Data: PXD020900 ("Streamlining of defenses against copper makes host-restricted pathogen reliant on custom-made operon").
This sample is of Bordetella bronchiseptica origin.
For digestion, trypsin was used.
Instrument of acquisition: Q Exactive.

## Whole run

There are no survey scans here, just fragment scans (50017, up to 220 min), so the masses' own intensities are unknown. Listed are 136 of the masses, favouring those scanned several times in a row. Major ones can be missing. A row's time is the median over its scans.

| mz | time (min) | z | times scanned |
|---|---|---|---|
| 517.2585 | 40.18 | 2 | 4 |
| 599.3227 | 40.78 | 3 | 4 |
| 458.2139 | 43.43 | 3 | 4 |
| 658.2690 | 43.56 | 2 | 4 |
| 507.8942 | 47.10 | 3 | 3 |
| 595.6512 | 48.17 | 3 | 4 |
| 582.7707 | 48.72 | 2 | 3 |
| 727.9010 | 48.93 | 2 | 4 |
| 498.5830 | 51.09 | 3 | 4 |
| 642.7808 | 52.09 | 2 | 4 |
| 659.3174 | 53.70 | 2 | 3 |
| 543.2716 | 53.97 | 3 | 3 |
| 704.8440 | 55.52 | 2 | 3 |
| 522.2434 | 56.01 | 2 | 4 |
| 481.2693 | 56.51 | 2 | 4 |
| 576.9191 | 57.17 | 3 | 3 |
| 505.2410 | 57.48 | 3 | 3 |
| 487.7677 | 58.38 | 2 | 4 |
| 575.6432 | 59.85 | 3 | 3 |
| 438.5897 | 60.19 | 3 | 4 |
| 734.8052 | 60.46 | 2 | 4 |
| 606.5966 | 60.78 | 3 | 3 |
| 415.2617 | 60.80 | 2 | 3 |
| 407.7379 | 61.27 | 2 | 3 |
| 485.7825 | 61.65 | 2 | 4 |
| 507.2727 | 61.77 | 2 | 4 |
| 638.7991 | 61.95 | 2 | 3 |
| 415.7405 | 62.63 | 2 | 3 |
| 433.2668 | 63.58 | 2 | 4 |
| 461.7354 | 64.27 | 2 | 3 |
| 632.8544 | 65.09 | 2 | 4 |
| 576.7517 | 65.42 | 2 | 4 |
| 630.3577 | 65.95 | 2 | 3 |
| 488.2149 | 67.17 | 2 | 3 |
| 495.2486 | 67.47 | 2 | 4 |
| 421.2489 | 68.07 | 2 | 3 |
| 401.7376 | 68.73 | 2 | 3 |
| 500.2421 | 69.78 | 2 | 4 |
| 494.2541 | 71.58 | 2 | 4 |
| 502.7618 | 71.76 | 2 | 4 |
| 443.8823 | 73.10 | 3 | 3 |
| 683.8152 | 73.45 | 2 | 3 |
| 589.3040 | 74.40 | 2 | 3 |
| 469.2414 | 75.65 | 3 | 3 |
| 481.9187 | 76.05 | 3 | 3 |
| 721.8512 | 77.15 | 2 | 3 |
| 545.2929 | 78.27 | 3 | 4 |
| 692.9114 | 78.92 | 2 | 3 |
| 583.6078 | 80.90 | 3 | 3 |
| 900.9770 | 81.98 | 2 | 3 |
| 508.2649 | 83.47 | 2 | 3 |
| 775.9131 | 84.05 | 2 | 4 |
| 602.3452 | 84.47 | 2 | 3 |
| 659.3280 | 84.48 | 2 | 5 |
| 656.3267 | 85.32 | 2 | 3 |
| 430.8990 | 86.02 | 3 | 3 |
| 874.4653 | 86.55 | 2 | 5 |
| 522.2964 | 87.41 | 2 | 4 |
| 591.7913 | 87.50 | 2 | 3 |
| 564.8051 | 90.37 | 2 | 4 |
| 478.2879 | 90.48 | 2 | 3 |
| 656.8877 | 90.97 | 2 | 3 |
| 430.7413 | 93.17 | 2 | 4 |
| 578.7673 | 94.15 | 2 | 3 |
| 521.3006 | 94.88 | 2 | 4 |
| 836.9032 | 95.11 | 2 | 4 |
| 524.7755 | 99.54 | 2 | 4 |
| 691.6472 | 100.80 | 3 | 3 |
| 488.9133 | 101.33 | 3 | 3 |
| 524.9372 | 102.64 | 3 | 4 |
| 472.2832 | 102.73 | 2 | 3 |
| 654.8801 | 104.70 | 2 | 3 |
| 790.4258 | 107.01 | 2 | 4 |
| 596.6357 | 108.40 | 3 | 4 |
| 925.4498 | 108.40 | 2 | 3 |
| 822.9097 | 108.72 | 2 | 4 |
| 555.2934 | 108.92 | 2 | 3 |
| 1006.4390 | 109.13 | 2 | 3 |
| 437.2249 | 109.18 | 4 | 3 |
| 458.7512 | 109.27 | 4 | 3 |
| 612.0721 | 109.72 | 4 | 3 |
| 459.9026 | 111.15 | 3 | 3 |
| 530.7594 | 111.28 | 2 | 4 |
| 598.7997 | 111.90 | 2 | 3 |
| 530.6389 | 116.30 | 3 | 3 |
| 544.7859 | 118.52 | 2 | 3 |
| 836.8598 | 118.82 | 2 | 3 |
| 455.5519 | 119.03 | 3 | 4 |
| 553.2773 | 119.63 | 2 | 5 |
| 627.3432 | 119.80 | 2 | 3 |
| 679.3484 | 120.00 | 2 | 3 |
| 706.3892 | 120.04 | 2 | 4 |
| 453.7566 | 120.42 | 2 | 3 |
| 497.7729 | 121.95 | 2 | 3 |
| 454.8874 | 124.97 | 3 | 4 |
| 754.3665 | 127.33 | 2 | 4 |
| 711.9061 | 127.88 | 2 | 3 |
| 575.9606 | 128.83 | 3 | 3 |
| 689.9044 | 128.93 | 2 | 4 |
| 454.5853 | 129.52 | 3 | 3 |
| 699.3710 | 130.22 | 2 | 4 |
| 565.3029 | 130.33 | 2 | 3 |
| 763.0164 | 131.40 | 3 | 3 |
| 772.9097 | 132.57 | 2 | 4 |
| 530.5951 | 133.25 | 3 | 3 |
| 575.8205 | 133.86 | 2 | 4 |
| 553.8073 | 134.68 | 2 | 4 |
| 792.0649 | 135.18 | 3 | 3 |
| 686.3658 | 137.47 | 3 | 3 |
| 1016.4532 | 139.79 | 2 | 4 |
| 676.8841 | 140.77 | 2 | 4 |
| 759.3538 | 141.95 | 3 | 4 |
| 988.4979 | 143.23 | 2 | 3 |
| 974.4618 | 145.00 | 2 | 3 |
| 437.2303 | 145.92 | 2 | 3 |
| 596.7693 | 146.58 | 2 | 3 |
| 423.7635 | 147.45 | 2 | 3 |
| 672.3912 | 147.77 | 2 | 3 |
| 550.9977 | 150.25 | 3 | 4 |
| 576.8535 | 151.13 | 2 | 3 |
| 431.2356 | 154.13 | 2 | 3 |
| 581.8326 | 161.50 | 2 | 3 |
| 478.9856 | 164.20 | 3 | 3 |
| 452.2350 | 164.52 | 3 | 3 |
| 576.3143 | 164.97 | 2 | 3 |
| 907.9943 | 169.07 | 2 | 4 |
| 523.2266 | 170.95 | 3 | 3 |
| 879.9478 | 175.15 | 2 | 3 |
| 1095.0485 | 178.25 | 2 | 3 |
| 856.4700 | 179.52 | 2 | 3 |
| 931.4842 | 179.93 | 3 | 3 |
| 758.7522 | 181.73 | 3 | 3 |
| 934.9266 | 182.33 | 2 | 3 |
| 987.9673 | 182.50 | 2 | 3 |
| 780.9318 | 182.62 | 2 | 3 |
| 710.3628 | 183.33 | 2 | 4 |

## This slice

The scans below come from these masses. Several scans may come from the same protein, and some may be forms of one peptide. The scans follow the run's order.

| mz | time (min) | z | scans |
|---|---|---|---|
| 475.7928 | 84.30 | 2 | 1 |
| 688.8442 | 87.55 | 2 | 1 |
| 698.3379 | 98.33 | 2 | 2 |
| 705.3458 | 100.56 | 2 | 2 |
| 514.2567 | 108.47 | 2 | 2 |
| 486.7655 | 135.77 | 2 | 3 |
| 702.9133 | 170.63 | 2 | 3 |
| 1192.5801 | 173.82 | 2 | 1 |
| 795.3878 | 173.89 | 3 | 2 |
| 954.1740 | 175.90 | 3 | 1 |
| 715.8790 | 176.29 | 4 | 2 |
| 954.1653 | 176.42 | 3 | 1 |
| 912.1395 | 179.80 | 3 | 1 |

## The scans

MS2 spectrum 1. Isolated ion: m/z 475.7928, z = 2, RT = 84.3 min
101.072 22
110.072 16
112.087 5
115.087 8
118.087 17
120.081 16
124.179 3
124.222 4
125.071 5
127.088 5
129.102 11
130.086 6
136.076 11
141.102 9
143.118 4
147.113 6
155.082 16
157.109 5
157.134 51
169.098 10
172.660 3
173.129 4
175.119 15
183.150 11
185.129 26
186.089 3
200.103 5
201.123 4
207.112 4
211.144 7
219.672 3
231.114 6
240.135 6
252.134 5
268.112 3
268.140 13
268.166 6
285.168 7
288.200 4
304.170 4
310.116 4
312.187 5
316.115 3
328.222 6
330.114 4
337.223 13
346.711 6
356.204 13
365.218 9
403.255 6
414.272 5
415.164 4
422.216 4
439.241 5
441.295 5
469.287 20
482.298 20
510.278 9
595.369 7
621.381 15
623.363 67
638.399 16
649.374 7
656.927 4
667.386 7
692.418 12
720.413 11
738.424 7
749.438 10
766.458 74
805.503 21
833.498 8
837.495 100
Peptide matches:
* IAQRPGPLV, confident, 99%
Annotated peaks: 837.495 (y(8)) | 766.458 (y(7)) | 623.363 (b(6)) | 157.134 (a(2)) | 185.129 (b(2)) | 101.072 (immonium Q) | 805.503 (a(8)) | 482.298 (y(5)) | 469.287 (b(4)) | 118.087 (y(1)) | 638.399 (y(6)) | 155.082 (internal PG) | 356.204 (internal AQR) | 692.418 (a(7)) | 183.150 (internal PL-CO) | 720.413 (b(7)) | 749.438 (y(7)-NH3) | 365.218 (internal PGPL) | 833.498 (b(8)) | 211.144 (internal PL) | 285.168 (internal QR) | 595.369 (a(6)) | 328.222 (y(3)) | 268.166 (internal GPL) | 439.241 (internal QRPG) | 252.134 (internal PGP) | 112.087 (immonium R-NH3) | 127.088 (internal PG-CO) | 312.187 (b(6) 2+) | 441.295 (a(4)) | 200.103 (internal AQ)

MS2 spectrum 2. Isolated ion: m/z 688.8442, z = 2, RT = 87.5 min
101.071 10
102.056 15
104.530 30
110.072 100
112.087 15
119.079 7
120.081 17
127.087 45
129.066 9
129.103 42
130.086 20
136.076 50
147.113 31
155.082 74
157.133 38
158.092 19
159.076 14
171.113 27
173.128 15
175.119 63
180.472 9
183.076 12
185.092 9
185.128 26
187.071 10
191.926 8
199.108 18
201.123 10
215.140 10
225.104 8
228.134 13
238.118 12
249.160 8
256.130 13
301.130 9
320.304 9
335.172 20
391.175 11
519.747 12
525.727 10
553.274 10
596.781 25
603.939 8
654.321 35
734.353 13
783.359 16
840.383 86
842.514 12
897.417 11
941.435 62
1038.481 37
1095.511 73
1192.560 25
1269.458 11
Peptide matches:
* ALPGPTGETNTYR, confident, 99%
Annotated peaks: 840.383 (y(7)) | 155.082 (internal PG) | 1095.511 (y(10)) | 175.119 (y(1)) | 941.435 (y(8)) | 136.076 (immonium Y) | 127.087 (internal PG-CO) | 157.133 (a(2)) | 1038.481 (y(9)) | 654.321 (y(5)) | 171.113 (internal PT-CO) | 185.128 (b(2)) | 1192.560 (y(11)) | 596.781 (y(11) 2+) | 158.092 (y(1)-NH3) | 199.108 (internal PT) | 783.359 (y(6)) | 112.087 (immonium R-NH3) | 102.056 (immonium E) | 159.076 (internal TG) | 256.130 (internal GPT) | 238.118 (internal GPT-H2O) | 519.747 (y(9) 2+) | 553.274 (y(4)) | 187.071 (internal GE)

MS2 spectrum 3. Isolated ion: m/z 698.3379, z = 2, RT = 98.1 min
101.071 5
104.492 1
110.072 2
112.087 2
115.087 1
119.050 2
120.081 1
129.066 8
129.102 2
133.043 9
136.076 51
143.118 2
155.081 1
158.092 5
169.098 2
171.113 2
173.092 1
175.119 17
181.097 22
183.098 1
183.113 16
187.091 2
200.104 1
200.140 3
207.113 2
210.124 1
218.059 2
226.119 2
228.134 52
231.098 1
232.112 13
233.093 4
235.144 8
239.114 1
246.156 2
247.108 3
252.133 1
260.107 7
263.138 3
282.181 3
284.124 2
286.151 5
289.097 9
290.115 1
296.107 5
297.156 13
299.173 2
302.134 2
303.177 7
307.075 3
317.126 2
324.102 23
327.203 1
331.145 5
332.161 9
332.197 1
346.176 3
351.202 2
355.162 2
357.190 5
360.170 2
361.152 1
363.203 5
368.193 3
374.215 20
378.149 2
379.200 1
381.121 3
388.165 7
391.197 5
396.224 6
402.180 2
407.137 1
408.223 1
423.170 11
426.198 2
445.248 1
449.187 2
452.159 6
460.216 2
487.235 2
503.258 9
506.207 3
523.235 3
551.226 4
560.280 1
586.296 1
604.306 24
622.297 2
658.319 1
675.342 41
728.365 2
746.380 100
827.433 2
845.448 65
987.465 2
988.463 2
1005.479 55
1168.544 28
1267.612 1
Peptide matches:
* GAVYC[Carbamidomethyl]VAATEAGAR, confident, 99%
Annotated peaks: 746.380 (y(8)) | 845.448 (y(9)) | 1005.479 (y(10)) | 228.134 (b(3)) | 136.076 (immonium Y) | 675.342 (y(7)) | 1168.544 (y(11)) | 604.306 (y(6)) | 324.102 (internal YC[Carbamidomethyl]) | 374.215 (y(4)) | 175.119 (y(1)) | 232.112 (internal C[Carbamidomethyl]V-CO) | 423.170 (internal VYC[Carbamidomethyl]) | 503.258 (y(5)) | 133.043 (immonium C(cam)) | 235.144 (internal VY-CO) | 129.066 (b(2)) | 260.107 (internal C[Carbamidomethyl]V) | 303.177 (y(3)) | 391.197 (b(4)) | 363.203 (a(4)) | 158.092 (y(1)-NH3) | 331.145 (internal C[Carbamidomethyl]VA) | 101.071 (a(2)) | 286.151 (y(3)-NH3) | 296.107 (internal YC[Carbamidomethyl]-CO) | 357.190 (y(4)-NH3) | 551.226 (b(5)) | 200.140 (a(3)) | 263.138 (internal VY) | 523.235 (a(5)) | 171.113 (internal AV) | 728.365 (y(8)-H2O) | 143.118 (internal AV-CO) | 112.087 (immonium R-NH3) | 827.433 (y(9)-H2O) | 246.156 (y(2)) | 988.463 (y(10)-H2O isotope) | 302.134 (internal ATE) | 987.465 (y(10)-H2O) | 284.124 (internal ATE-H2O) | 402.180 (internal C[Carbamidomethyl]VAA) | 173.092 (internal AT) | 155.081 (internal AT-H2O) | 200.104 (internal AGA) | 658.319 (y(7)-NH3) | 1267.612 (y(12)) | 586.296 (y(6)-H2O) | 231.098 (internal TE) | 210.124 (b(3)-H2O)

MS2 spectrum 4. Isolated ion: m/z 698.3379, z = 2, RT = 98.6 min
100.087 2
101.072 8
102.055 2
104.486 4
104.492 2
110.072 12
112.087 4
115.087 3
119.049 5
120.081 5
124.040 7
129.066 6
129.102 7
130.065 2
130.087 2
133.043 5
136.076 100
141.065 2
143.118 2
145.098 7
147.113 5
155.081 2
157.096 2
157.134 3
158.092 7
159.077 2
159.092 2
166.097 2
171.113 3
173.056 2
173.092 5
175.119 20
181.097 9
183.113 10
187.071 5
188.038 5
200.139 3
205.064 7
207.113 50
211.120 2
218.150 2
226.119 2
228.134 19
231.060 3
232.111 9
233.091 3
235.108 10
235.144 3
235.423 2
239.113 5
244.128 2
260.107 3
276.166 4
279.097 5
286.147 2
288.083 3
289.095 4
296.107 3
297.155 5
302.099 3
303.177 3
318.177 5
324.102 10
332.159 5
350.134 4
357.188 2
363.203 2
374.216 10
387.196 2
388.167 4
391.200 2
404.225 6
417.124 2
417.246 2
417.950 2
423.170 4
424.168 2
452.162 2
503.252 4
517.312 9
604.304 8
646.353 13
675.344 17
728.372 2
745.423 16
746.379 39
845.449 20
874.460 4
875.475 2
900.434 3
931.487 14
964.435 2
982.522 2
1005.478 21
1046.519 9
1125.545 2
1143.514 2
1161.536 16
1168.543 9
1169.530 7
The same precursor as scan 3. Recurring here: that scan's y(4), y(5), y(6), y(7), y(8), y(9), y(10) and y(11).
Peptide matches:
* GAVYC[Carbamidomethyl]VAATEAGAR, confident, 99%
Annotated peaks: 136.076 (immonium Y) | 746.379 (y(8)) | 1005.478 (y(10)) | 175.119 (y(1)) | 845.449 (y(9)) | 228.134 (b(3)) | 675.344 (y(7)) | 374.216 (y(4)) | 324.102 (internal YC[Carbamidomethyl]) | 232.111 (internal C[Carbamidomethyl]V-CO) | 1168.543 (y(11)) | 101.072 (a(2)) | 604.304 (y(6)) | 145.098 (internal AT-CO) | 158.092 (y(1)-NH3) | 129.066 (b(2)) | 173.092 (internal AT) | 133.043 (immonium C(cam)) | 503.252 (y(5)) | 112.087 (immonium R-NH3) | 423.170 (internal VYC[Carbamidomethyl]) | 200.139 (a(3)) | 260.107 (internal C[Carbamidomethyl]V) | 303.177 (y(3)) | 171.113 (internal AV) | 296.107 (internal YC[Carbamidomethyl]-CO) | 244.128 (internal AAT) | 102.055 (immonium E) | 363.203 (a(4)) | 155.081 (internal AT-H2O) | 143.118 (internal AV-CO) | 357.188 (y(4)-NH3) | 391.200 (b(4)) | 226.119 (internal AAT-H2O) | 728.372 (y(8)-H2O)

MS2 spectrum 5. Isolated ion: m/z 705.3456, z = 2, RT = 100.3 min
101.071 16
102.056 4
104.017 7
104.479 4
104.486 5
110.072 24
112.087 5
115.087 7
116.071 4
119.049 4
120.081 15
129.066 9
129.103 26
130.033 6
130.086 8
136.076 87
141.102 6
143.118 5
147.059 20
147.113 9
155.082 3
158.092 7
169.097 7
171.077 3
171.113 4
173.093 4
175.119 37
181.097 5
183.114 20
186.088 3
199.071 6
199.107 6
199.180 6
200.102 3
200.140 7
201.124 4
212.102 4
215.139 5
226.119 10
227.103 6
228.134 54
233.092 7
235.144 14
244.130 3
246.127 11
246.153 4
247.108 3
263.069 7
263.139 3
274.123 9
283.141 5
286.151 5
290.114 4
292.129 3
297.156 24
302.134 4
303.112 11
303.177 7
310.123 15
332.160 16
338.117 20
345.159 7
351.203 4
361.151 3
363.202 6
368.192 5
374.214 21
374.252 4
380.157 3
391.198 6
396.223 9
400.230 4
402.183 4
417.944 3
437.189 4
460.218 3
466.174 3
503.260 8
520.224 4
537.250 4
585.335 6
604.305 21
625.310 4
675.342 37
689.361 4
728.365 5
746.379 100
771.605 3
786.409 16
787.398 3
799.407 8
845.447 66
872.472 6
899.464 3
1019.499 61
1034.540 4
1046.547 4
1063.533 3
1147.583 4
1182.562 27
Compared with scan 3, the neutral mass is about 14.02 Da heavier. The peaks in common include scan 3's y(2), y(3), y(4), y(5), y(6), y(7), y(8) and y(9). Moved by the same mass: that scan's y(10) to 1019.499, y(11) to 1182.562.
Peptide matches:
* GAVYC[Propionamide]VAATEAGAR, fairly confident, 90%
Annotated peaks: 746.379 (y(8)) | 136.076 (immonium Y) | 845.447 (y(9)) | 1019.499 (y(10)) | 228.134 (b(3)) | 175.119 (y(1)) | 675.342 (y(7)) | 1182.562 (y(11)) | 374.214 (y(4)) | 604.305 (y(6)) | 338.117 (internal YC[Propionamide]) | 101.071 (a(2)) | 310.123 (internal YC[Propionamide]-CO) | 235.144 (internal VY-CO) | 246.127 (internal C[Propionamide]V-CO) | 226.119 (internal AAT-H2O) | 274.123 (internal C[Propionamide]V) | 129.066 (b(2)) | 503.260 (y(5)) | 303.177 (y(3)) | 158.092 (y(1)-NH3) | 200.140 (a(3)) | 345.159 (internal C[Propionamide]VA) | 363.202 (a(4)) | 391.198 (b(4)) | 112.087 (immonium R-NH3) | 143.118 (internal AV-CO) | 286.151 (y(3)-NH3) | 728.365 (y(8)-H2O) | 173.093 (internal AT) | 102.056 (immonium E) | 246.153 (y(2)) | 302.134 (internal ATE) | 171.113 (internal AV) | 200.102 (internal AGA) | 244.130 (internal AAT) | 263.139 (internal VY) | 155.082 (internal AT-H2O)

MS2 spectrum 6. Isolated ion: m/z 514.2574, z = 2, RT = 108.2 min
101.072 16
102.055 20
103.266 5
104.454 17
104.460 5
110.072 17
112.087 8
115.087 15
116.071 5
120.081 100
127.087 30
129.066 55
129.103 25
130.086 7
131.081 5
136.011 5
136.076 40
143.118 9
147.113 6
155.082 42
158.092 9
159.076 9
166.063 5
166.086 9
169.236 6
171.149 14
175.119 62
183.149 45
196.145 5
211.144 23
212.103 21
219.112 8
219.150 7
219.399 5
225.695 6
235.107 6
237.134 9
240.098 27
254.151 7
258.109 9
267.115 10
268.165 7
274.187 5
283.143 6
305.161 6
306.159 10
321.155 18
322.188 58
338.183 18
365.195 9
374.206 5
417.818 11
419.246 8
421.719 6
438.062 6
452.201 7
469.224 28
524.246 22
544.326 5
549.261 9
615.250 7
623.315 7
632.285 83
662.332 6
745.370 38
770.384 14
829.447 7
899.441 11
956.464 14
Peptide matches:
* AGGPLYMYR, confident, 99%
Annotated peaks: 632.285 (y(4)) | 175.119 (y(1)) | 129.066 (b(2)) | 136.076 (immonium Y) | 745.370 (y(5)) | 469.224 (y(3)) | 212.103 (internal GGP) | 321.155 (y(2)-NH3) | 338.183 (y(2)) | 101.072 (a(2)) | 956.464 (y(8)) | 899.441 (y(7)) | 158.092 (a(3)) | 112.087 (immonium R-NH3) | 268.165 (internal GPL) | 452.201 (y(3)-NH3) | 283.143 (b(4)) | 421.719 (y(6) 2+) | 374.206 (internal PLY)

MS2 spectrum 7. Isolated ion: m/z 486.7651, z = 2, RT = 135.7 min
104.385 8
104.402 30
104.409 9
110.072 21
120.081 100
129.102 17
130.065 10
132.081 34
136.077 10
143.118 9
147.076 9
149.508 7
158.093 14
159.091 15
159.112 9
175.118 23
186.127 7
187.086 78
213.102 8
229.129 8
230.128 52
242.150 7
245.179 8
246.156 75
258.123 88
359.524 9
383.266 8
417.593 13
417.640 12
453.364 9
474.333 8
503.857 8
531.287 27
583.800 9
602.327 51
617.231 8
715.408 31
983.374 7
Peptide matches:
* AWIAGLDAR, confident, 99%
Annotated peaks: 258.123 (b(2)) | 246.156 (y(2)) | 230.128 (a(2)) | 602.327 (y(6)) | 715.408 (y(7)) | 531.287 (y(5)) | 175.118 (y(1)) | 159.091 (immonium W) | 158.093 (y(1)-NH3) | 229.129 (y(2)-NH3) | 242.150 (internal IAG)

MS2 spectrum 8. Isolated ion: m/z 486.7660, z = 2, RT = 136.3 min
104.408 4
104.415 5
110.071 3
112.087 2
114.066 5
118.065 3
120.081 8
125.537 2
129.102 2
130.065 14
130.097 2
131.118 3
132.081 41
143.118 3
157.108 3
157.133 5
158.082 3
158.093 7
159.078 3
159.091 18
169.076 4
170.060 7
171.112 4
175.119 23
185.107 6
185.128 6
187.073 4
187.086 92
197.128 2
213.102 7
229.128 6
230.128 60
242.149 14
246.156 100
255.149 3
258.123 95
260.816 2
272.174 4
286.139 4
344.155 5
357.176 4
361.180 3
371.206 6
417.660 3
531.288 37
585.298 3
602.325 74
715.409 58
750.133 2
The same precursor as scan 7. The peaks in common include that scan's b(2), y(1), y(2), y(5), y(6) and y(7).
Peptide matches:
* AWIAGLDAR, confident, 99%
Annotated peaks: 246.156 (y(2)) | 258.123 (b(2)) | 602.325 (y(6)) | 230.128 (a(2)) | 715.409 (y(7)) | 531.288 (y(5)) | 175.119 (y(1)) | 159.091 (immonium W) | 242.149 (internal IAG) | 158.093 (y(1)-NH3) | 185.128 (internal IA) | 371.206 (b(3)) | 229.128 (y(2)-NH3) | 157.133 (internal IA-CO) | 344.155 (y(3)-NH3) | 357.176 (internal AGLD) | 286.139 (internal GLD) | 171.112 (internal GL) | 361.180 (y(3)) | 143.118 (internal GL-CO) | 157.108 (y(1)-H2O) | 585.298 (y(6)-NH3) | 112.087 (immonium R-NH3)

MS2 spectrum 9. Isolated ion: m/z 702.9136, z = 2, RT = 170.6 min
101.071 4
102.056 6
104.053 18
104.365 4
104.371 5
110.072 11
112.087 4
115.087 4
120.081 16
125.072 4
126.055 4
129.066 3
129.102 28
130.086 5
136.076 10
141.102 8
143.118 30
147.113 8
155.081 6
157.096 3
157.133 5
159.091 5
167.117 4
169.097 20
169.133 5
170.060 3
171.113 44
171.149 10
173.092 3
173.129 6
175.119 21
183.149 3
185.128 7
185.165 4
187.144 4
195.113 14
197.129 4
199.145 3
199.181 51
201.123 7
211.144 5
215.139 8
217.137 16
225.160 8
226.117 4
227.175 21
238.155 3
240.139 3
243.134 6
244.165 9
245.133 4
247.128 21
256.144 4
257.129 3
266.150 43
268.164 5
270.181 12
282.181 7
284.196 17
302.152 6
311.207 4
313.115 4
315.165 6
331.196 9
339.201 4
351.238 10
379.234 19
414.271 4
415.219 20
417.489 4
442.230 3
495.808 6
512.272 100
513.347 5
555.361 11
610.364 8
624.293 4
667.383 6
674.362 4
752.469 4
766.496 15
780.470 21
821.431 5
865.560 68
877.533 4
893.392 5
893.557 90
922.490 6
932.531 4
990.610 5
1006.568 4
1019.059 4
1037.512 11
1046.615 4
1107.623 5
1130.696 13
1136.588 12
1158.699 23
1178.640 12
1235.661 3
Peptide matches:
* LLATRPAGLPPALD, confident, 99%
Annotated peaks: 512.272 (y(5)) | 893.557 (b(9)) | 865.560 (a(9)) | 199.181 (a(2)) | 266.150 (internal PPA) | 1158.699 (b(12)) | 227.175 (b(2)) | 247.128 (y(2)) | 780.470 (b(8)) | 415.219 (y(4)) | 379.234 (internal LPPA) | 1130.696 (a(12)) | 555.361 (b(5)) | 282.181 (internal PAL) | 495.808 (b(10) 2+) | 990.610 (b(10)) | 1107.623 (y(11)) | 268.164 (internal GLP) | 226.117 (internal PAG) | 339.201 (internal PAGL) | 112.087 (immonium R-NH3) | 1006.568 (y(10))

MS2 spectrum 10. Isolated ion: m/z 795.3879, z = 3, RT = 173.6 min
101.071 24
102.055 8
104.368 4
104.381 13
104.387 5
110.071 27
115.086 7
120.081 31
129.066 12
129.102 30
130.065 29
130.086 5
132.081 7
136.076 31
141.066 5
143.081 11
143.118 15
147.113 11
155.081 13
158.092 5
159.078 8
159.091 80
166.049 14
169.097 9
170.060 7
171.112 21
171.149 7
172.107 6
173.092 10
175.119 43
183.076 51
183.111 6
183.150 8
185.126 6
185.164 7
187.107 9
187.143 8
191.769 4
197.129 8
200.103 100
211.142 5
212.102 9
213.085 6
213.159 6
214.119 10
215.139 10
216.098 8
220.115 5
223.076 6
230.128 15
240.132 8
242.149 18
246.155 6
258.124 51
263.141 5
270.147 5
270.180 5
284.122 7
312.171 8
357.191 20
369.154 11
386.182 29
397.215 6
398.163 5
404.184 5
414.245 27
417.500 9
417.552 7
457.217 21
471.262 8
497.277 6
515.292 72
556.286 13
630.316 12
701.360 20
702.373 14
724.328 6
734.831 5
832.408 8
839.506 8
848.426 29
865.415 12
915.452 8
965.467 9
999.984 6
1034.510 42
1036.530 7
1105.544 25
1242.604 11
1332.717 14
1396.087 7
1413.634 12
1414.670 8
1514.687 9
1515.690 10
Peptide matches:
* AQWAVVSQTGNHAWFADTPAAR, confident, 99%
Annotated peaks: 200.103 (b(2)) | 159.091 (immonium W) | 515.292 (y(5)) | 258.124 (internal WA) | 183.076 (b(2)-NH3) | 175.119 (y(1)) | 1034.510 (y(9)) | 120.081 (immonium F) | 386.182 (b(3)) | 848.426 (y(8)) | 110.071 (immonium H) | 414.245 (y(4)) | 1105.544 (y(10)) | 101.071 (immonium Q) | 171.112 (internal AV) | 457.217 (b(4)) | 357.191 (internal WAV) | 701.360 (y(7)) | 230.128 (internal WA-CO) | 143.118 (internal AV-CO) | 556.286 (b(5)) | 865.415 (y(16) 2+) | 630.316 (y(6)) | 143.081 (internal AA) | 369.154 (b(3)-NH3) | 1242.604 (y(11)) | 1515.690 (y(14) isotope) | 187.107 (internal VS) | 169.097 (internal PA) | 1514.687 (y(14)) | 216.098 (internal SQ) | 240.132 (internal PAA) | 115.086 (internal AA-CO) | 246.155 (y(2)) | 172.107 (a(2)) | 497.277 (y(5)-H2O) | 999.984 (y(19) 2+) | 397.215 (y(4)-NH3) | 158.092 (y(1)-NH3) | 270.180 (internal AVV)

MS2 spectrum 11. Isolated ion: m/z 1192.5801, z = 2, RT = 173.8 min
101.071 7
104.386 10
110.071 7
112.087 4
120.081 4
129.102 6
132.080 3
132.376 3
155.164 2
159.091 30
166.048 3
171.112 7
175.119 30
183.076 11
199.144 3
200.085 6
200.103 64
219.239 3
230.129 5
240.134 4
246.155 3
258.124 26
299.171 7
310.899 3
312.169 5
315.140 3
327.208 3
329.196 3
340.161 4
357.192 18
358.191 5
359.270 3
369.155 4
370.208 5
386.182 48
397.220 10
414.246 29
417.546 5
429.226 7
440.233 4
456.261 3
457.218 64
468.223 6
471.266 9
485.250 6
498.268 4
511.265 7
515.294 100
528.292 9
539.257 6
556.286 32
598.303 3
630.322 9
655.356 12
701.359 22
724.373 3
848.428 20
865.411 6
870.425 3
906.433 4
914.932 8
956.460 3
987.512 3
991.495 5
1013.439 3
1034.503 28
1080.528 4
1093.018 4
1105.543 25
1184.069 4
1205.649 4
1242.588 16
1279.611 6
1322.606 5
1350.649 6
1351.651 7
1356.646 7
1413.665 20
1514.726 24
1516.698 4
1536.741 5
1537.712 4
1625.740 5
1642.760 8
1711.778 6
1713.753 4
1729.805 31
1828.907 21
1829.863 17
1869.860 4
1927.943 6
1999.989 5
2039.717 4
The same neutral mass as scan 10, at another charge and at about the same time. Shared peaks include that scan's y(5), y(6), y(7), y(8), y(9), y(10), y(11) and y(16) 2+.
Peptide matches:
* AQWAVVSQTGNHAWFADTPAAR, confident, 99%
Annotated peaks: 515.294 (y(5)) | 457.218 (b(4)) | 200.103 (b(2)) | 386.182 (b(3)) | 556.286 (b(5)) | 1729.805 (y(16)) | 175.119 (y(1)) | 159.091 (immonium W) | 414.246 (y(4)) | 1034.503 (y(9)) | 258.124 (internal WA) | 1105.543 (y(10)) | 1514.726 (y(14)) | 701.359 (y(7)) | 1413.665 (y(13)) | 848.428 (y(8)) | 357.192 (internal WAV) | 1242.588 (y(11)) | 655.356 (b(6)) | 183.076 (b(2)-NH3) | 397.220 (y(4)-NH3) | 630.322 (y(6)) | 528.292 (a(5)) | 1642.760 (y(15)) | 914.932 (y(17) 2+) | 171.112 (internal AV) | 429.226 (a(4)) | 101.071 (immonium Q) | 1351.651 (b(13) isotope) | 1356.646 (y(12)) | 110.071 (immonium H) | 485.250 (internal QWAV) | 865.411 (y(16) 2+) | 1350.649 (b(13)) | 1927.943 (y(18)) | 1279.611 (b(12)) | 1711.778 (y(16)-H2O) | 539.257 (b(5)-NH3) | 358.191 (a(3)) | 1536.741 (b(14)) | 1625.740 (y(15)-NH3) | 230.129 (internal WA-CO) | 991.495 (y(19)-NH3 2+) | 120.081 (immonium F) | 498.268 (y(5)-NH3) | 1093.018 (y(20) 2+) | 369.155 (b(3)-NH3) | 906.433 (y(17)-NH3 2+) | 112.087 (immonium R-NH3) | 1869.860 (b(17)) | 240.134 (internal PAA) | 1184.069 (p-NH3 2+) | 456.261 (internal WAVV) | 724.373 (b(7)-H2O) | 199.144 (internal VV) | 246.155 (y(2))

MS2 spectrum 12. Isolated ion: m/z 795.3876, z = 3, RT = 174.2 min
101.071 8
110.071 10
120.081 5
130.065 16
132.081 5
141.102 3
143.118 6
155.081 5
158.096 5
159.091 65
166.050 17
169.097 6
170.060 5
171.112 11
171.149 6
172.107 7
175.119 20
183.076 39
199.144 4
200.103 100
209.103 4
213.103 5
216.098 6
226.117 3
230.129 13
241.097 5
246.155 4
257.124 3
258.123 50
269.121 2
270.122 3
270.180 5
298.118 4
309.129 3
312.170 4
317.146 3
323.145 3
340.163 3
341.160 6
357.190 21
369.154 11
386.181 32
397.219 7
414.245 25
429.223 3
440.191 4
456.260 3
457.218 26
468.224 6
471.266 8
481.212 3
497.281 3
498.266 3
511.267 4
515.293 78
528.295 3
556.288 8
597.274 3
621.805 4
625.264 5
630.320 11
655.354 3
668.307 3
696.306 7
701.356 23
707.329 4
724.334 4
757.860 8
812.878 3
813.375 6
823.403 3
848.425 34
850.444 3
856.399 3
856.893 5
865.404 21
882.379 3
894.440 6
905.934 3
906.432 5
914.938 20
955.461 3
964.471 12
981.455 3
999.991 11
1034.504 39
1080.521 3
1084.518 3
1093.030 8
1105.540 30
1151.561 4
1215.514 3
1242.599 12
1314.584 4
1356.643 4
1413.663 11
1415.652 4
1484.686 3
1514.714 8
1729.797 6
Same precursor as scan 10. Recurring here: that scan's y(7), y(8), y(9), y(10), y(11), y(14), y(16) 2+ and y(19) 2+.
Peptide matches:
* AQWAVVSQTGNHAWFADTPAAR, confident, 99%
Annotated peaks: 200.103 (b(2)) | 515.293 (y(5)) | 159.091 (immonium W) | 258.123 (internal WA) | 183.076 (b(2)-NH3) | 1034.504 (y(9)) | 848.425 (y(8)) | 386.181 (b(3)) | 1105.540 (y(10)) | 457.218 (b(4)) | 414.245 (y(4)) | 701.356 (y(7)) | 357.190 (internal WAV) | 865.404 (y(16) 2+) | 914.938 (y(17) 2+) | 175.119 (y(1)) | 230.129 (internal WA-CO) | 1242.599 (y(11)) | 964.471 (y(18) 2+) | 1413.663 (y(13)) | 999.991 (y(19) 2+) | 171.112 (internal AV) | 369.154 (b(3)-NH3) | 630.320 (y(6)) | 110.071 (immonium H) | 556.288 (b(5)) | 101.071 (immonium Q) | 1514.714 (y(14)) | 757.860 (y(14) 2+) | 1093.030 (y(20) 2+) | 397.219 (y(4)-NH3) | 172.107 (a(2)) | 143.118 (internal AV-CO) | 171.149 (internal VV-CO) | 216.098 (internal SQ) | 1729.797 (y(16)) | 169.097 (internal PA) | 813.375 (y(15)-NH3 2+) | 906.432 (y(17)-NH3 2+) | 120.081 (immonium F) | 856.893 (y(16)-NH3 2+) | 270.180 (internal AVV) | 621.805 (y(11) 2+) | 209.103 (internal HA) | 440.191 (b(4)-NH3) | 199.144 (internal VV) | 707.329 (y(13) 2+) | 246.155 (y(2)) | 1356.643 (y(12)) | 429.223 (a(4)) | 856.399 (y(16)-H2O 2+) | 905.934 (y(17)-H2O 2+) | 812.878 (y(15)-H2O 2+) | 141.102 (internal PA-CO) | 317.146 (internal SQT) | 309.129 (internal GNH) | 323.145 (internal NHA) | 456.260 (internal WAVV) | 528.295 (a(5)) | 655.354 (b(6)) | 1084.518 (y(20)-NH3 2+) | 497.281 (y(5)-H2O) | 955.461 (y(18)-H2O 2+) | 498.266 (y(5)-NH3)

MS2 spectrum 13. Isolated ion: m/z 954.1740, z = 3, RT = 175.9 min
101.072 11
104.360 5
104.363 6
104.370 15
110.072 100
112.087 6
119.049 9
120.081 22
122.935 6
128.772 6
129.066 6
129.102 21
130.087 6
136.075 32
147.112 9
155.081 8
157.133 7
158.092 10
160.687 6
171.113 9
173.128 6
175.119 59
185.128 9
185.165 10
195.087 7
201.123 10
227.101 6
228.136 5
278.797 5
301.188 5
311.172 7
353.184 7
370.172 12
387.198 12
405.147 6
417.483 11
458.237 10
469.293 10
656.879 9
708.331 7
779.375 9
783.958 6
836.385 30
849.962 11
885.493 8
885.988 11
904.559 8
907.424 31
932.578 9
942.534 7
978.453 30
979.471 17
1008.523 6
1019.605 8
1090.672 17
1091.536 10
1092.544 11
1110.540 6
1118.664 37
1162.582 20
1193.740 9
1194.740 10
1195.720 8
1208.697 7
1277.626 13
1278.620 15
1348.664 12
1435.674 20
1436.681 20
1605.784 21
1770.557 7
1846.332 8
Peptide matches:
* IAQRPGPLVSVHGLSADALAAGASYAPDR, confident, 99%
Annotated peaks: 110.072 (immonium H) | 175.119 (y(1)) | 1118.664 (b(11)) | 136.075 (immonium Y) | 907.424 (y(9)) | 836.385 (y(8)) | 978.453 (y(10)) | 1605.784 (y(17)) | 1162.582 (y(12)) | 1436.681 (y(15) isotope) | 1435.674 (y(15)) | 1090.672 (a(11)) | 1278.620 (y(13) isotope) | 1277.626 (y(13)) | 370.172 (y(3)-NH3) | 1348.664 (y(14)) | 387.198 (y(3)) | 101.072 (immonium Q) | 885.988 (b(18) 2+ isotope) | 1092.544 (y(11) isotope) | 849.962 (b(17) 2+) | 1091.536 (y(11)) | 469.293 (b(4)) | 201.123 (internal LS) | 158.092 (y(1)-NH3) | 458.237 (y(4)) | 932.578 (b(9)) | 656.879 (b(13) 2+) | 185.128 (b(2)) | 171.113 (internal GL) | 779.375 (y(7)) | 1019.605 (b(10)) | 155.081 (internal PG) | 885.493 (b(18) 2+) | 708.331 (y(6)) | 157.133 (a(2)) | 195.087 (internal HG) | 129.066 (internal AG) | 112.087 (immonium R-NH3) | 173.128 (internal LS-CO)

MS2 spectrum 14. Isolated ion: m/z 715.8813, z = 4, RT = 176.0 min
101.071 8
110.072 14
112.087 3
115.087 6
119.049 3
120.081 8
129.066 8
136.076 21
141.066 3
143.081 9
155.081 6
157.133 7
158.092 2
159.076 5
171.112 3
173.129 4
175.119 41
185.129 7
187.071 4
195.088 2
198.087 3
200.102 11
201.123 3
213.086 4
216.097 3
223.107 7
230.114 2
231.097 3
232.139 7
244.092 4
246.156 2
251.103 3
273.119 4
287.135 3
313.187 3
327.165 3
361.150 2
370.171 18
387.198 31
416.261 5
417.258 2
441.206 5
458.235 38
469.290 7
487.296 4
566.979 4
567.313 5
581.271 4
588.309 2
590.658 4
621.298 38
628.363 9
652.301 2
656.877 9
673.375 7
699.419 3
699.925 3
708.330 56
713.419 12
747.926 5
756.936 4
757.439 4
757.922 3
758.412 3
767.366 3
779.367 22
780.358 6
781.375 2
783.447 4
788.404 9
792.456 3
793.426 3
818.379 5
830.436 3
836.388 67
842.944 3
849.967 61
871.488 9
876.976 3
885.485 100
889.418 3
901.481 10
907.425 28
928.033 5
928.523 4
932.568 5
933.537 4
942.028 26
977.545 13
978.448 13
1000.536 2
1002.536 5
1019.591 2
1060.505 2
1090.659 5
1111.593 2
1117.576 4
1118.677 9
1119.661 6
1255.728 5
Same neutral mass as scan 13, in a different charge state and at about the same time. The peaks in common include scan 13's b(18) 2+, y(1), y(3), y(4), y(6), y(7), y(8) and y(9).
Peptide matches:
* IAQRPGPLVSVHGLSADALAAGASYAPDR, confident, 99%
Annotated peaks: 885.485 (b(18) 2+) | 836.388 (y(8)) | 849.967 (b(17) 2+) | 708.330 (y(6)) | 175.119 (y(1)) | 621.298 (y(5)) | 458.235 (y(4)) | 387.198 (y(3)) | 907.425 (y(9)) | 942.028 (b(19) 2+) | 779.367 (y(7)) | 136.076 (immonium Y) | 370.171 (y(3)-NH3) | 110.072 (immonium H) | 977.545 (b(20) 2+) | 713.419 (b(14) 2+) | 200.102 (internal AQ) | 1118.677 (b(11)) | 143.081 (internal AA) | 656.877 (b(13) 2+) | 628.363 (b(12) 2+) | 101.071 (immonium Q) | 129.066 (internal AG) | 223.107 (internal SY-CO) | 469.290 (b(4)) | 185.129 (b(2)) | 157.133 (a(2)) | 155.081 (internal PG) | 115.087 (internal AA-CO) | 159.076 (internal SA) | 567.313 (b(17) 3+ isotope) | 441.206 (y(4)-NH3) | 818.379 (y(8)-H2O) | 1255.728 (b(12)) | 747.926 (b(15)-H2O 2+) | 932.568 (b(9)) | 566.979 (b(17) 3+) | 757.439 (b(15) 2+ isotope) | 756.936 (b(15) 2+) | 173.129 (internal LS-CO) | 187.071 (internal AD) | 590.658 (b(18) 3+) | 213.086 (internal PD) | 783.447 (b(16)-H2O 2+) | 273.119 (y(2)-NH3) | 198.087 (internal GAS-H2O) | 876.976 (b(18)-NH3 2+) | 216.097 (internal GAS) | 112.087 (immonium R-NH3) | 201.123 (internal LS) | 313.187 (b(3)) | 251.103 (internal SY) | 171.112 (internal GL) | 141.066 (internal SA-H2O) | 792.456 (b(16) 2+) | 889.418 (y(9)-H2O) | 287.135 (internal AGAS) | 195.088 (internal HG) | 158.092 (y(1)-NH3) | 1019.591 (b(10))

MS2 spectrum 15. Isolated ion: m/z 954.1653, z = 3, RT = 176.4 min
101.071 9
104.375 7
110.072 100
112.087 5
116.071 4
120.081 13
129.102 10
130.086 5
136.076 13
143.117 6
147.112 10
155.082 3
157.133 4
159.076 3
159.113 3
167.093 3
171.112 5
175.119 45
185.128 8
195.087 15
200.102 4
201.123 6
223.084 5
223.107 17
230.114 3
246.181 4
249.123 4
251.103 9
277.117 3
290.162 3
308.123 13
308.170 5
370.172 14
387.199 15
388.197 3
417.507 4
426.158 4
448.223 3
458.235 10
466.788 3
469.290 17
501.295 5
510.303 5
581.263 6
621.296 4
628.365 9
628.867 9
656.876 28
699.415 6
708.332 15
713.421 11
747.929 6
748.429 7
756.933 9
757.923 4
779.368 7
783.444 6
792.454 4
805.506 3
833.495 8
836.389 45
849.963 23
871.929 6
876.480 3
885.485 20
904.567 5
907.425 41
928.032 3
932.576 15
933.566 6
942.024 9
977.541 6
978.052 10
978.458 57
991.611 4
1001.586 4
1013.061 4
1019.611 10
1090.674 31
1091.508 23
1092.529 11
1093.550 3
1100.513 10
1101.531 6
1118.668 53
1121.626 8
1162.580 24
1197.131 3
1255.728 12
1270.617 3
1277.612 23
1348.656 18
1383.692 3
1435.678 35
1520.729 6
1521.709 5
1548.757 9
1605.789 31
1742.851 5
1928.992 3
Same neutral mass as scan 14, in a different charge state and at about the same time. Shared peaks include scan 14's y(1), y(3), y(4), y(5), y(6), y(7), y(8) and y(9).
Peptide matches:
* IAQRPGPLVSVHGLSADALAAGASYAPDR, fairly confident, 90%
Annotated peaks: 110.072 (immonium H) | 978.458 (y(10)) | 1118.668 (b(11)) | 175.119 (y(1)) | 836.389 (y(8)) | 907.425 (y(9)) | 1435.678 (y(15)) | 1090.674 (a(11)) | 1605.789 (y(17)) | 656.876 (b(13) 2+) | 1162.580 (y(12)) | 1277.612 (y(13)) | 849.963 (b(17) 2+) | 885.485 (b(18) 2+) | 1348.656 (y(14)) | 223.107 (internal SY-CO) | 469.290 (b(4)) | 387.199 (y(3)) | 708.332 (y(6)) | 195.087 (internal HG) | 932.576 (b(9)) | 370.172 (y(3)-NH3) | 136.076 (immonium Y) | 1255.728 (b(12)) | 713.421 (b(14) 2+) | 458.235 (y(4)) | 1019.611 (b(10)) | 978.052 (b(20) 2+ isotope) | 101.071 (immonium Q) | 942.024 (b(19) 2+) | 628.867 (b(12) 2+ isotope) | 628.365 (b(12) 2+) | 756.933 (b(15) 2+) | 251.103 (internal SY) | 1548.757 (y(16)) | 833.495 (b(8)) | 185.128 (b(2)) | 779.368 (y(7)) | 748.429 (b(15)-NH3 2+) | 977.541 (b(20) 2+) | 747.929 (b(15)-H2O 2+) | 871.929 (y(18) 2+) | 783.444 (b(16)-H2O 2+) | 143.117 (internal GL-CO) | 201.123 (internal LS) | 1742.851 (y(18)) | 308.170 (internal HGL) | 904.567 (a(9)) | 171.112 (internal GL) | 501.295 (b(10)-H2O 2+) | 112.087 (immonium R-NH3) | 510.303 (b(10) 2+) | 792.454 (b(16) 2+) | 157.133 (a(2)) | 1013.061 (b(21) 2+) | 1001.586 (b(10)-H2O) | 200.102 (internal AQ) | 621.296 (y(5)) | 159.076 (internal SA) | 876.480 (b(18)-H2O 2+) | 805.506 (a(8)) | 155.082 (internal PG) | 167.093 (internal HG-CO) | 466.788 (b(9) 2+)

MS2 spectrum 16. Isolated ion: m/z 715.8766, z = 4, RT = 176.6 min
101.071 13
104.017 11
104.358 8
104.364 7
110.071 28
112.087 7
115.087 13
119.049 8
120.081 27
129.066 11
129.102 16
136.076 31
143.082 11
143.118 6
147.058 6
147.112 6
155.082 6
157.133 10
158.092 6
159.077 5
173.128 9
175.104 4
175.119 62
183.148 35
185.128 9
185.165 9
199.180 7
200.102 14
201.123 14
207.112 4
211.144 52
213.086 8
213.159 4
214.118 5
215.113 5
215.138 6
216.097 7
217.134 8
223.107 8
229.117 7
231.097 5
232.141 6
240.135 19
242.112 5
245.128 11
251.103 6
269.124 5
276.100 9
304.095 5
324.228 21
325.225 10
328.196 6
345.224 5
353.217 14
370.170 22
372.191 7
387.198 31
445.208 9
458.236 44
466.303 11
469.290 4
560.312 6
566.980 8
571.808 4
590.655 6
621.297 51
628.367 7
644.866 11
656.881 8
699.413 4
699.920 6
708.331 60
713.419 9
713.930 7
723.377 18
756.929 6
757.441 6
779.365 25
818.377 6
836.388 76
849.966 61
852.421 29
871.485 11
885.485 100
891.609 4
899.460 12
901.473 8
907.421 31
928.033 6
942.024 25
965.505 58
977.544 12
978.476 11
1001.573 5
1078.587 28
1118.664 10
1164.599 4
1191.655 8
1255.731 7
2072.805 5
Same neutral mass as scan 15, at another charge and at about the same time. The peaks in common include that scan's y(1), y(3), y(4), y(5), y(6), y(7), y(8) and y(9).
Peptide matches:
* IAQRPGPLVSVHGLSADALAAGASYAPDR, fairly confident, 90%
Annotated peaks: 885.485 (b(18) 2+) | 836.388 (y(8)) | 175.119 (y(1)) | 849.966 (b(17) 2+) | 708.331 (y(6)) | 211.144 (internal PL) | 621.297 (y(5)) | 458.236 (y(4)) | 183.148 (internal PL-CO) | 387.198 (y(3)) | 136.076 (immonium Y) | 907.421 (y(9)) | 110.071 (immonium H) | 779.365 (y(7)) | 942.024 (b(19) 2+) | 370.170 (y(3)-NH3) | 201.123 (internal LS) | 200.102 (internal AQ) | 101.071 (immonium Q) | 115.087 (internal AA-CO) | 977.544 (b(20) 2+) | 143.082 (internal AA) | 129.066 (internal AG) | 1118.664 (b(11)) | 157.133 (a(2)) | 173.128 (internal LS-CO) | 445.208 (y(9)-H2O 2+) | 185.128 (b(2)) | 185.165 (internal LV-CO) | 713.419 (b(14) 2+) | 656.881 (b(13) 2+) | 223.107 (internal SY-CO) | 213.086 (internal PD) | 566.980 (b(17) 3+) | 628.367 (b(12) 2+) | 216.097 (internal GAS) | 1255.731 (b(12)) | 112.087 (immonium R-NH3) | 158.092 (y(1)-NH3) | 155.082 (internal PG) | 251.103 (internal SY) | 756.929 (b(15) 2+) | 818.377 (y(8)-H2O) | 590.655 (b(18) 3+) | 159.077 (internal SA) | 213.159 (internal LV) | 469.290 (b(4))

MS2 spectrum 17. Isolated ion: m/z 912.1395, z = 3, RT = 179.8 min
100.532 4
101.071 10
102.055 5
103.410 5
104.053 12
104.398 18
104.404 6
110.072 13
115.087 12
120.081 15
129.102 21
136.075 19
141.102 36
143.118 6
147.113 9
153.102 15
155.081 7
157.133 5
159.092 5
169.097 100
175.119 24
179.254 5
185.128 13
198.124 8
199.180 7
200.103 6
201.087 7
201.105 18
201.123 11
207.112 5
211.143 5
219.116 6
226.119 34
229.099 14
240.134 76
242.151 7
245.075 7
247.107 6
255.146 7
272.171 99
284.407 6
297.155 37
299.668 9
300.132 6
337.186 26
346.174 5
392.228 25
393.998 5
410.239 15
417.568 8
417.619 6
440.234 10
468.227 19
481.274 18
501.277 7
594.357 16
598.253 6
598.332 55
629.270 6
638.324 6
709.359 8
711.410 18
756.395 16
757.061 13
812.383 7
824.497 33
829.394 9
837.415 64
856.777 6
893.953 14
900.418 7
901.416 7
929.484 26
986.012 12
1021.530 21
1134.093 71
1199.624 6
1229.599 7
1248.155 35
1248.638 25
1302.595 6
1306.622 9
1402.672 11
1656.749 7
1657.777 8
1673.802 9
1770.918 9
Peptide matches:
* PAAPMPQALALPGPTGETNTYRVEPR, fairly confident, 90%
Annotated peaks: 169.097 (b(2)) | 272.171 (y(2)) | 240.134 (b(3)) | 1134.093 (y(21) 2+) | 837.415 (y(15) 2+) | 297.155 (internal PQA) | 141.102 (a(2)) | 226.119 (internal PQ) | 337.186 (b(4)) | 929.484 (y(17) 2+) | 175.119 (y(1)) | 1021.530 (y(19) 2+) | 468.227 (b(5)) | 136.075 (immonium Y) | 481.274 (internal PQALA) | 201.105 (internal PM-CO) | 594.357 (internal PQALAL) | 410.239 (internal PQAL) | 893.953 (y(16) 2+) | 229.099 (internal PM) | 185.128 (internal AL) | 986.012 (y(18) 2+) | 104.053 (immonium M) | 440.234 (a(5)) | 101.071 (immonium Q) | 198.124 (internal PQ-CO) | 155.081 (internal PG) | 255.146 (y(2)-NH3) | 200.103 (internal QA) | 1199.624 (y(22) 2+) | 102.055 (immonium E) | 211.143 (internal LP) | 157.133 (internal AL-CO)

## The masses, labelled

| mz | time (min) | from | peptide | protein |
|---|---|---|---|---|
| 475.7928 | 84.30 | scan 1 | IAQRPGPLV | putA |
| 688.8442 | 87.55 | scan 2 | ALPGPTGETNTYR | putA |
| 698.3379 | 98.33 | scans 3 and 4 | GAVYC[Carbamidomethyl]VAATEAGAR | putA |
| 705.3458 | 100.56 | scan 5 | GAVYC[Propionamide]VAATEAGAR | putA |
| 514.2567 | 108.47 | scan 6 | AGGPLYMYR | putA |
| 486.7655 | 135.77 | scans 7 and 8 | AWIAGLDAR | putA |
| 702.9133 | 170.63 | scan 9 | LLATRPAGLPPALD | putA |
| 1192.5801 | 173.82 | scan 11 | AQWAVVSQTGNHAWFADTPAAR | putA |
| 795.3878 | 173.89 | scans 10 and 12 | AQWAVVSQTGNHAWFADTPAAR | putA |
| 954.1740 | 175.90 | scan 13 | IAQRPGPLVSVHGLSADALAAGASYAPDR | putA |
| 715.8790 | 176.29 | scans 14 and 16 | IAQRPGPLVSVHGLSADALAAGASYAPDR | putA |
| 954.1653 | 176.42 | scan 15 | IAQRPGPLVSVHGLSADALAAGASYAPDR | putA |
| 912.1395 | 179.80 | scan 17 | PAAPMPQALALPGPTGETNTYRVEPR | putA |

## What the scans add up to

- Scans 1, 2, 3, 4, 5, 6, 7, 8, 9, 10, 11, 12, 13, 14, 15, 16 and 17: 9 peptides of Bifunctional protein PutA (putA, A0A0H3LL36). These scans cover residues 1091-1184 and 1221-1249 of its 1273 residues.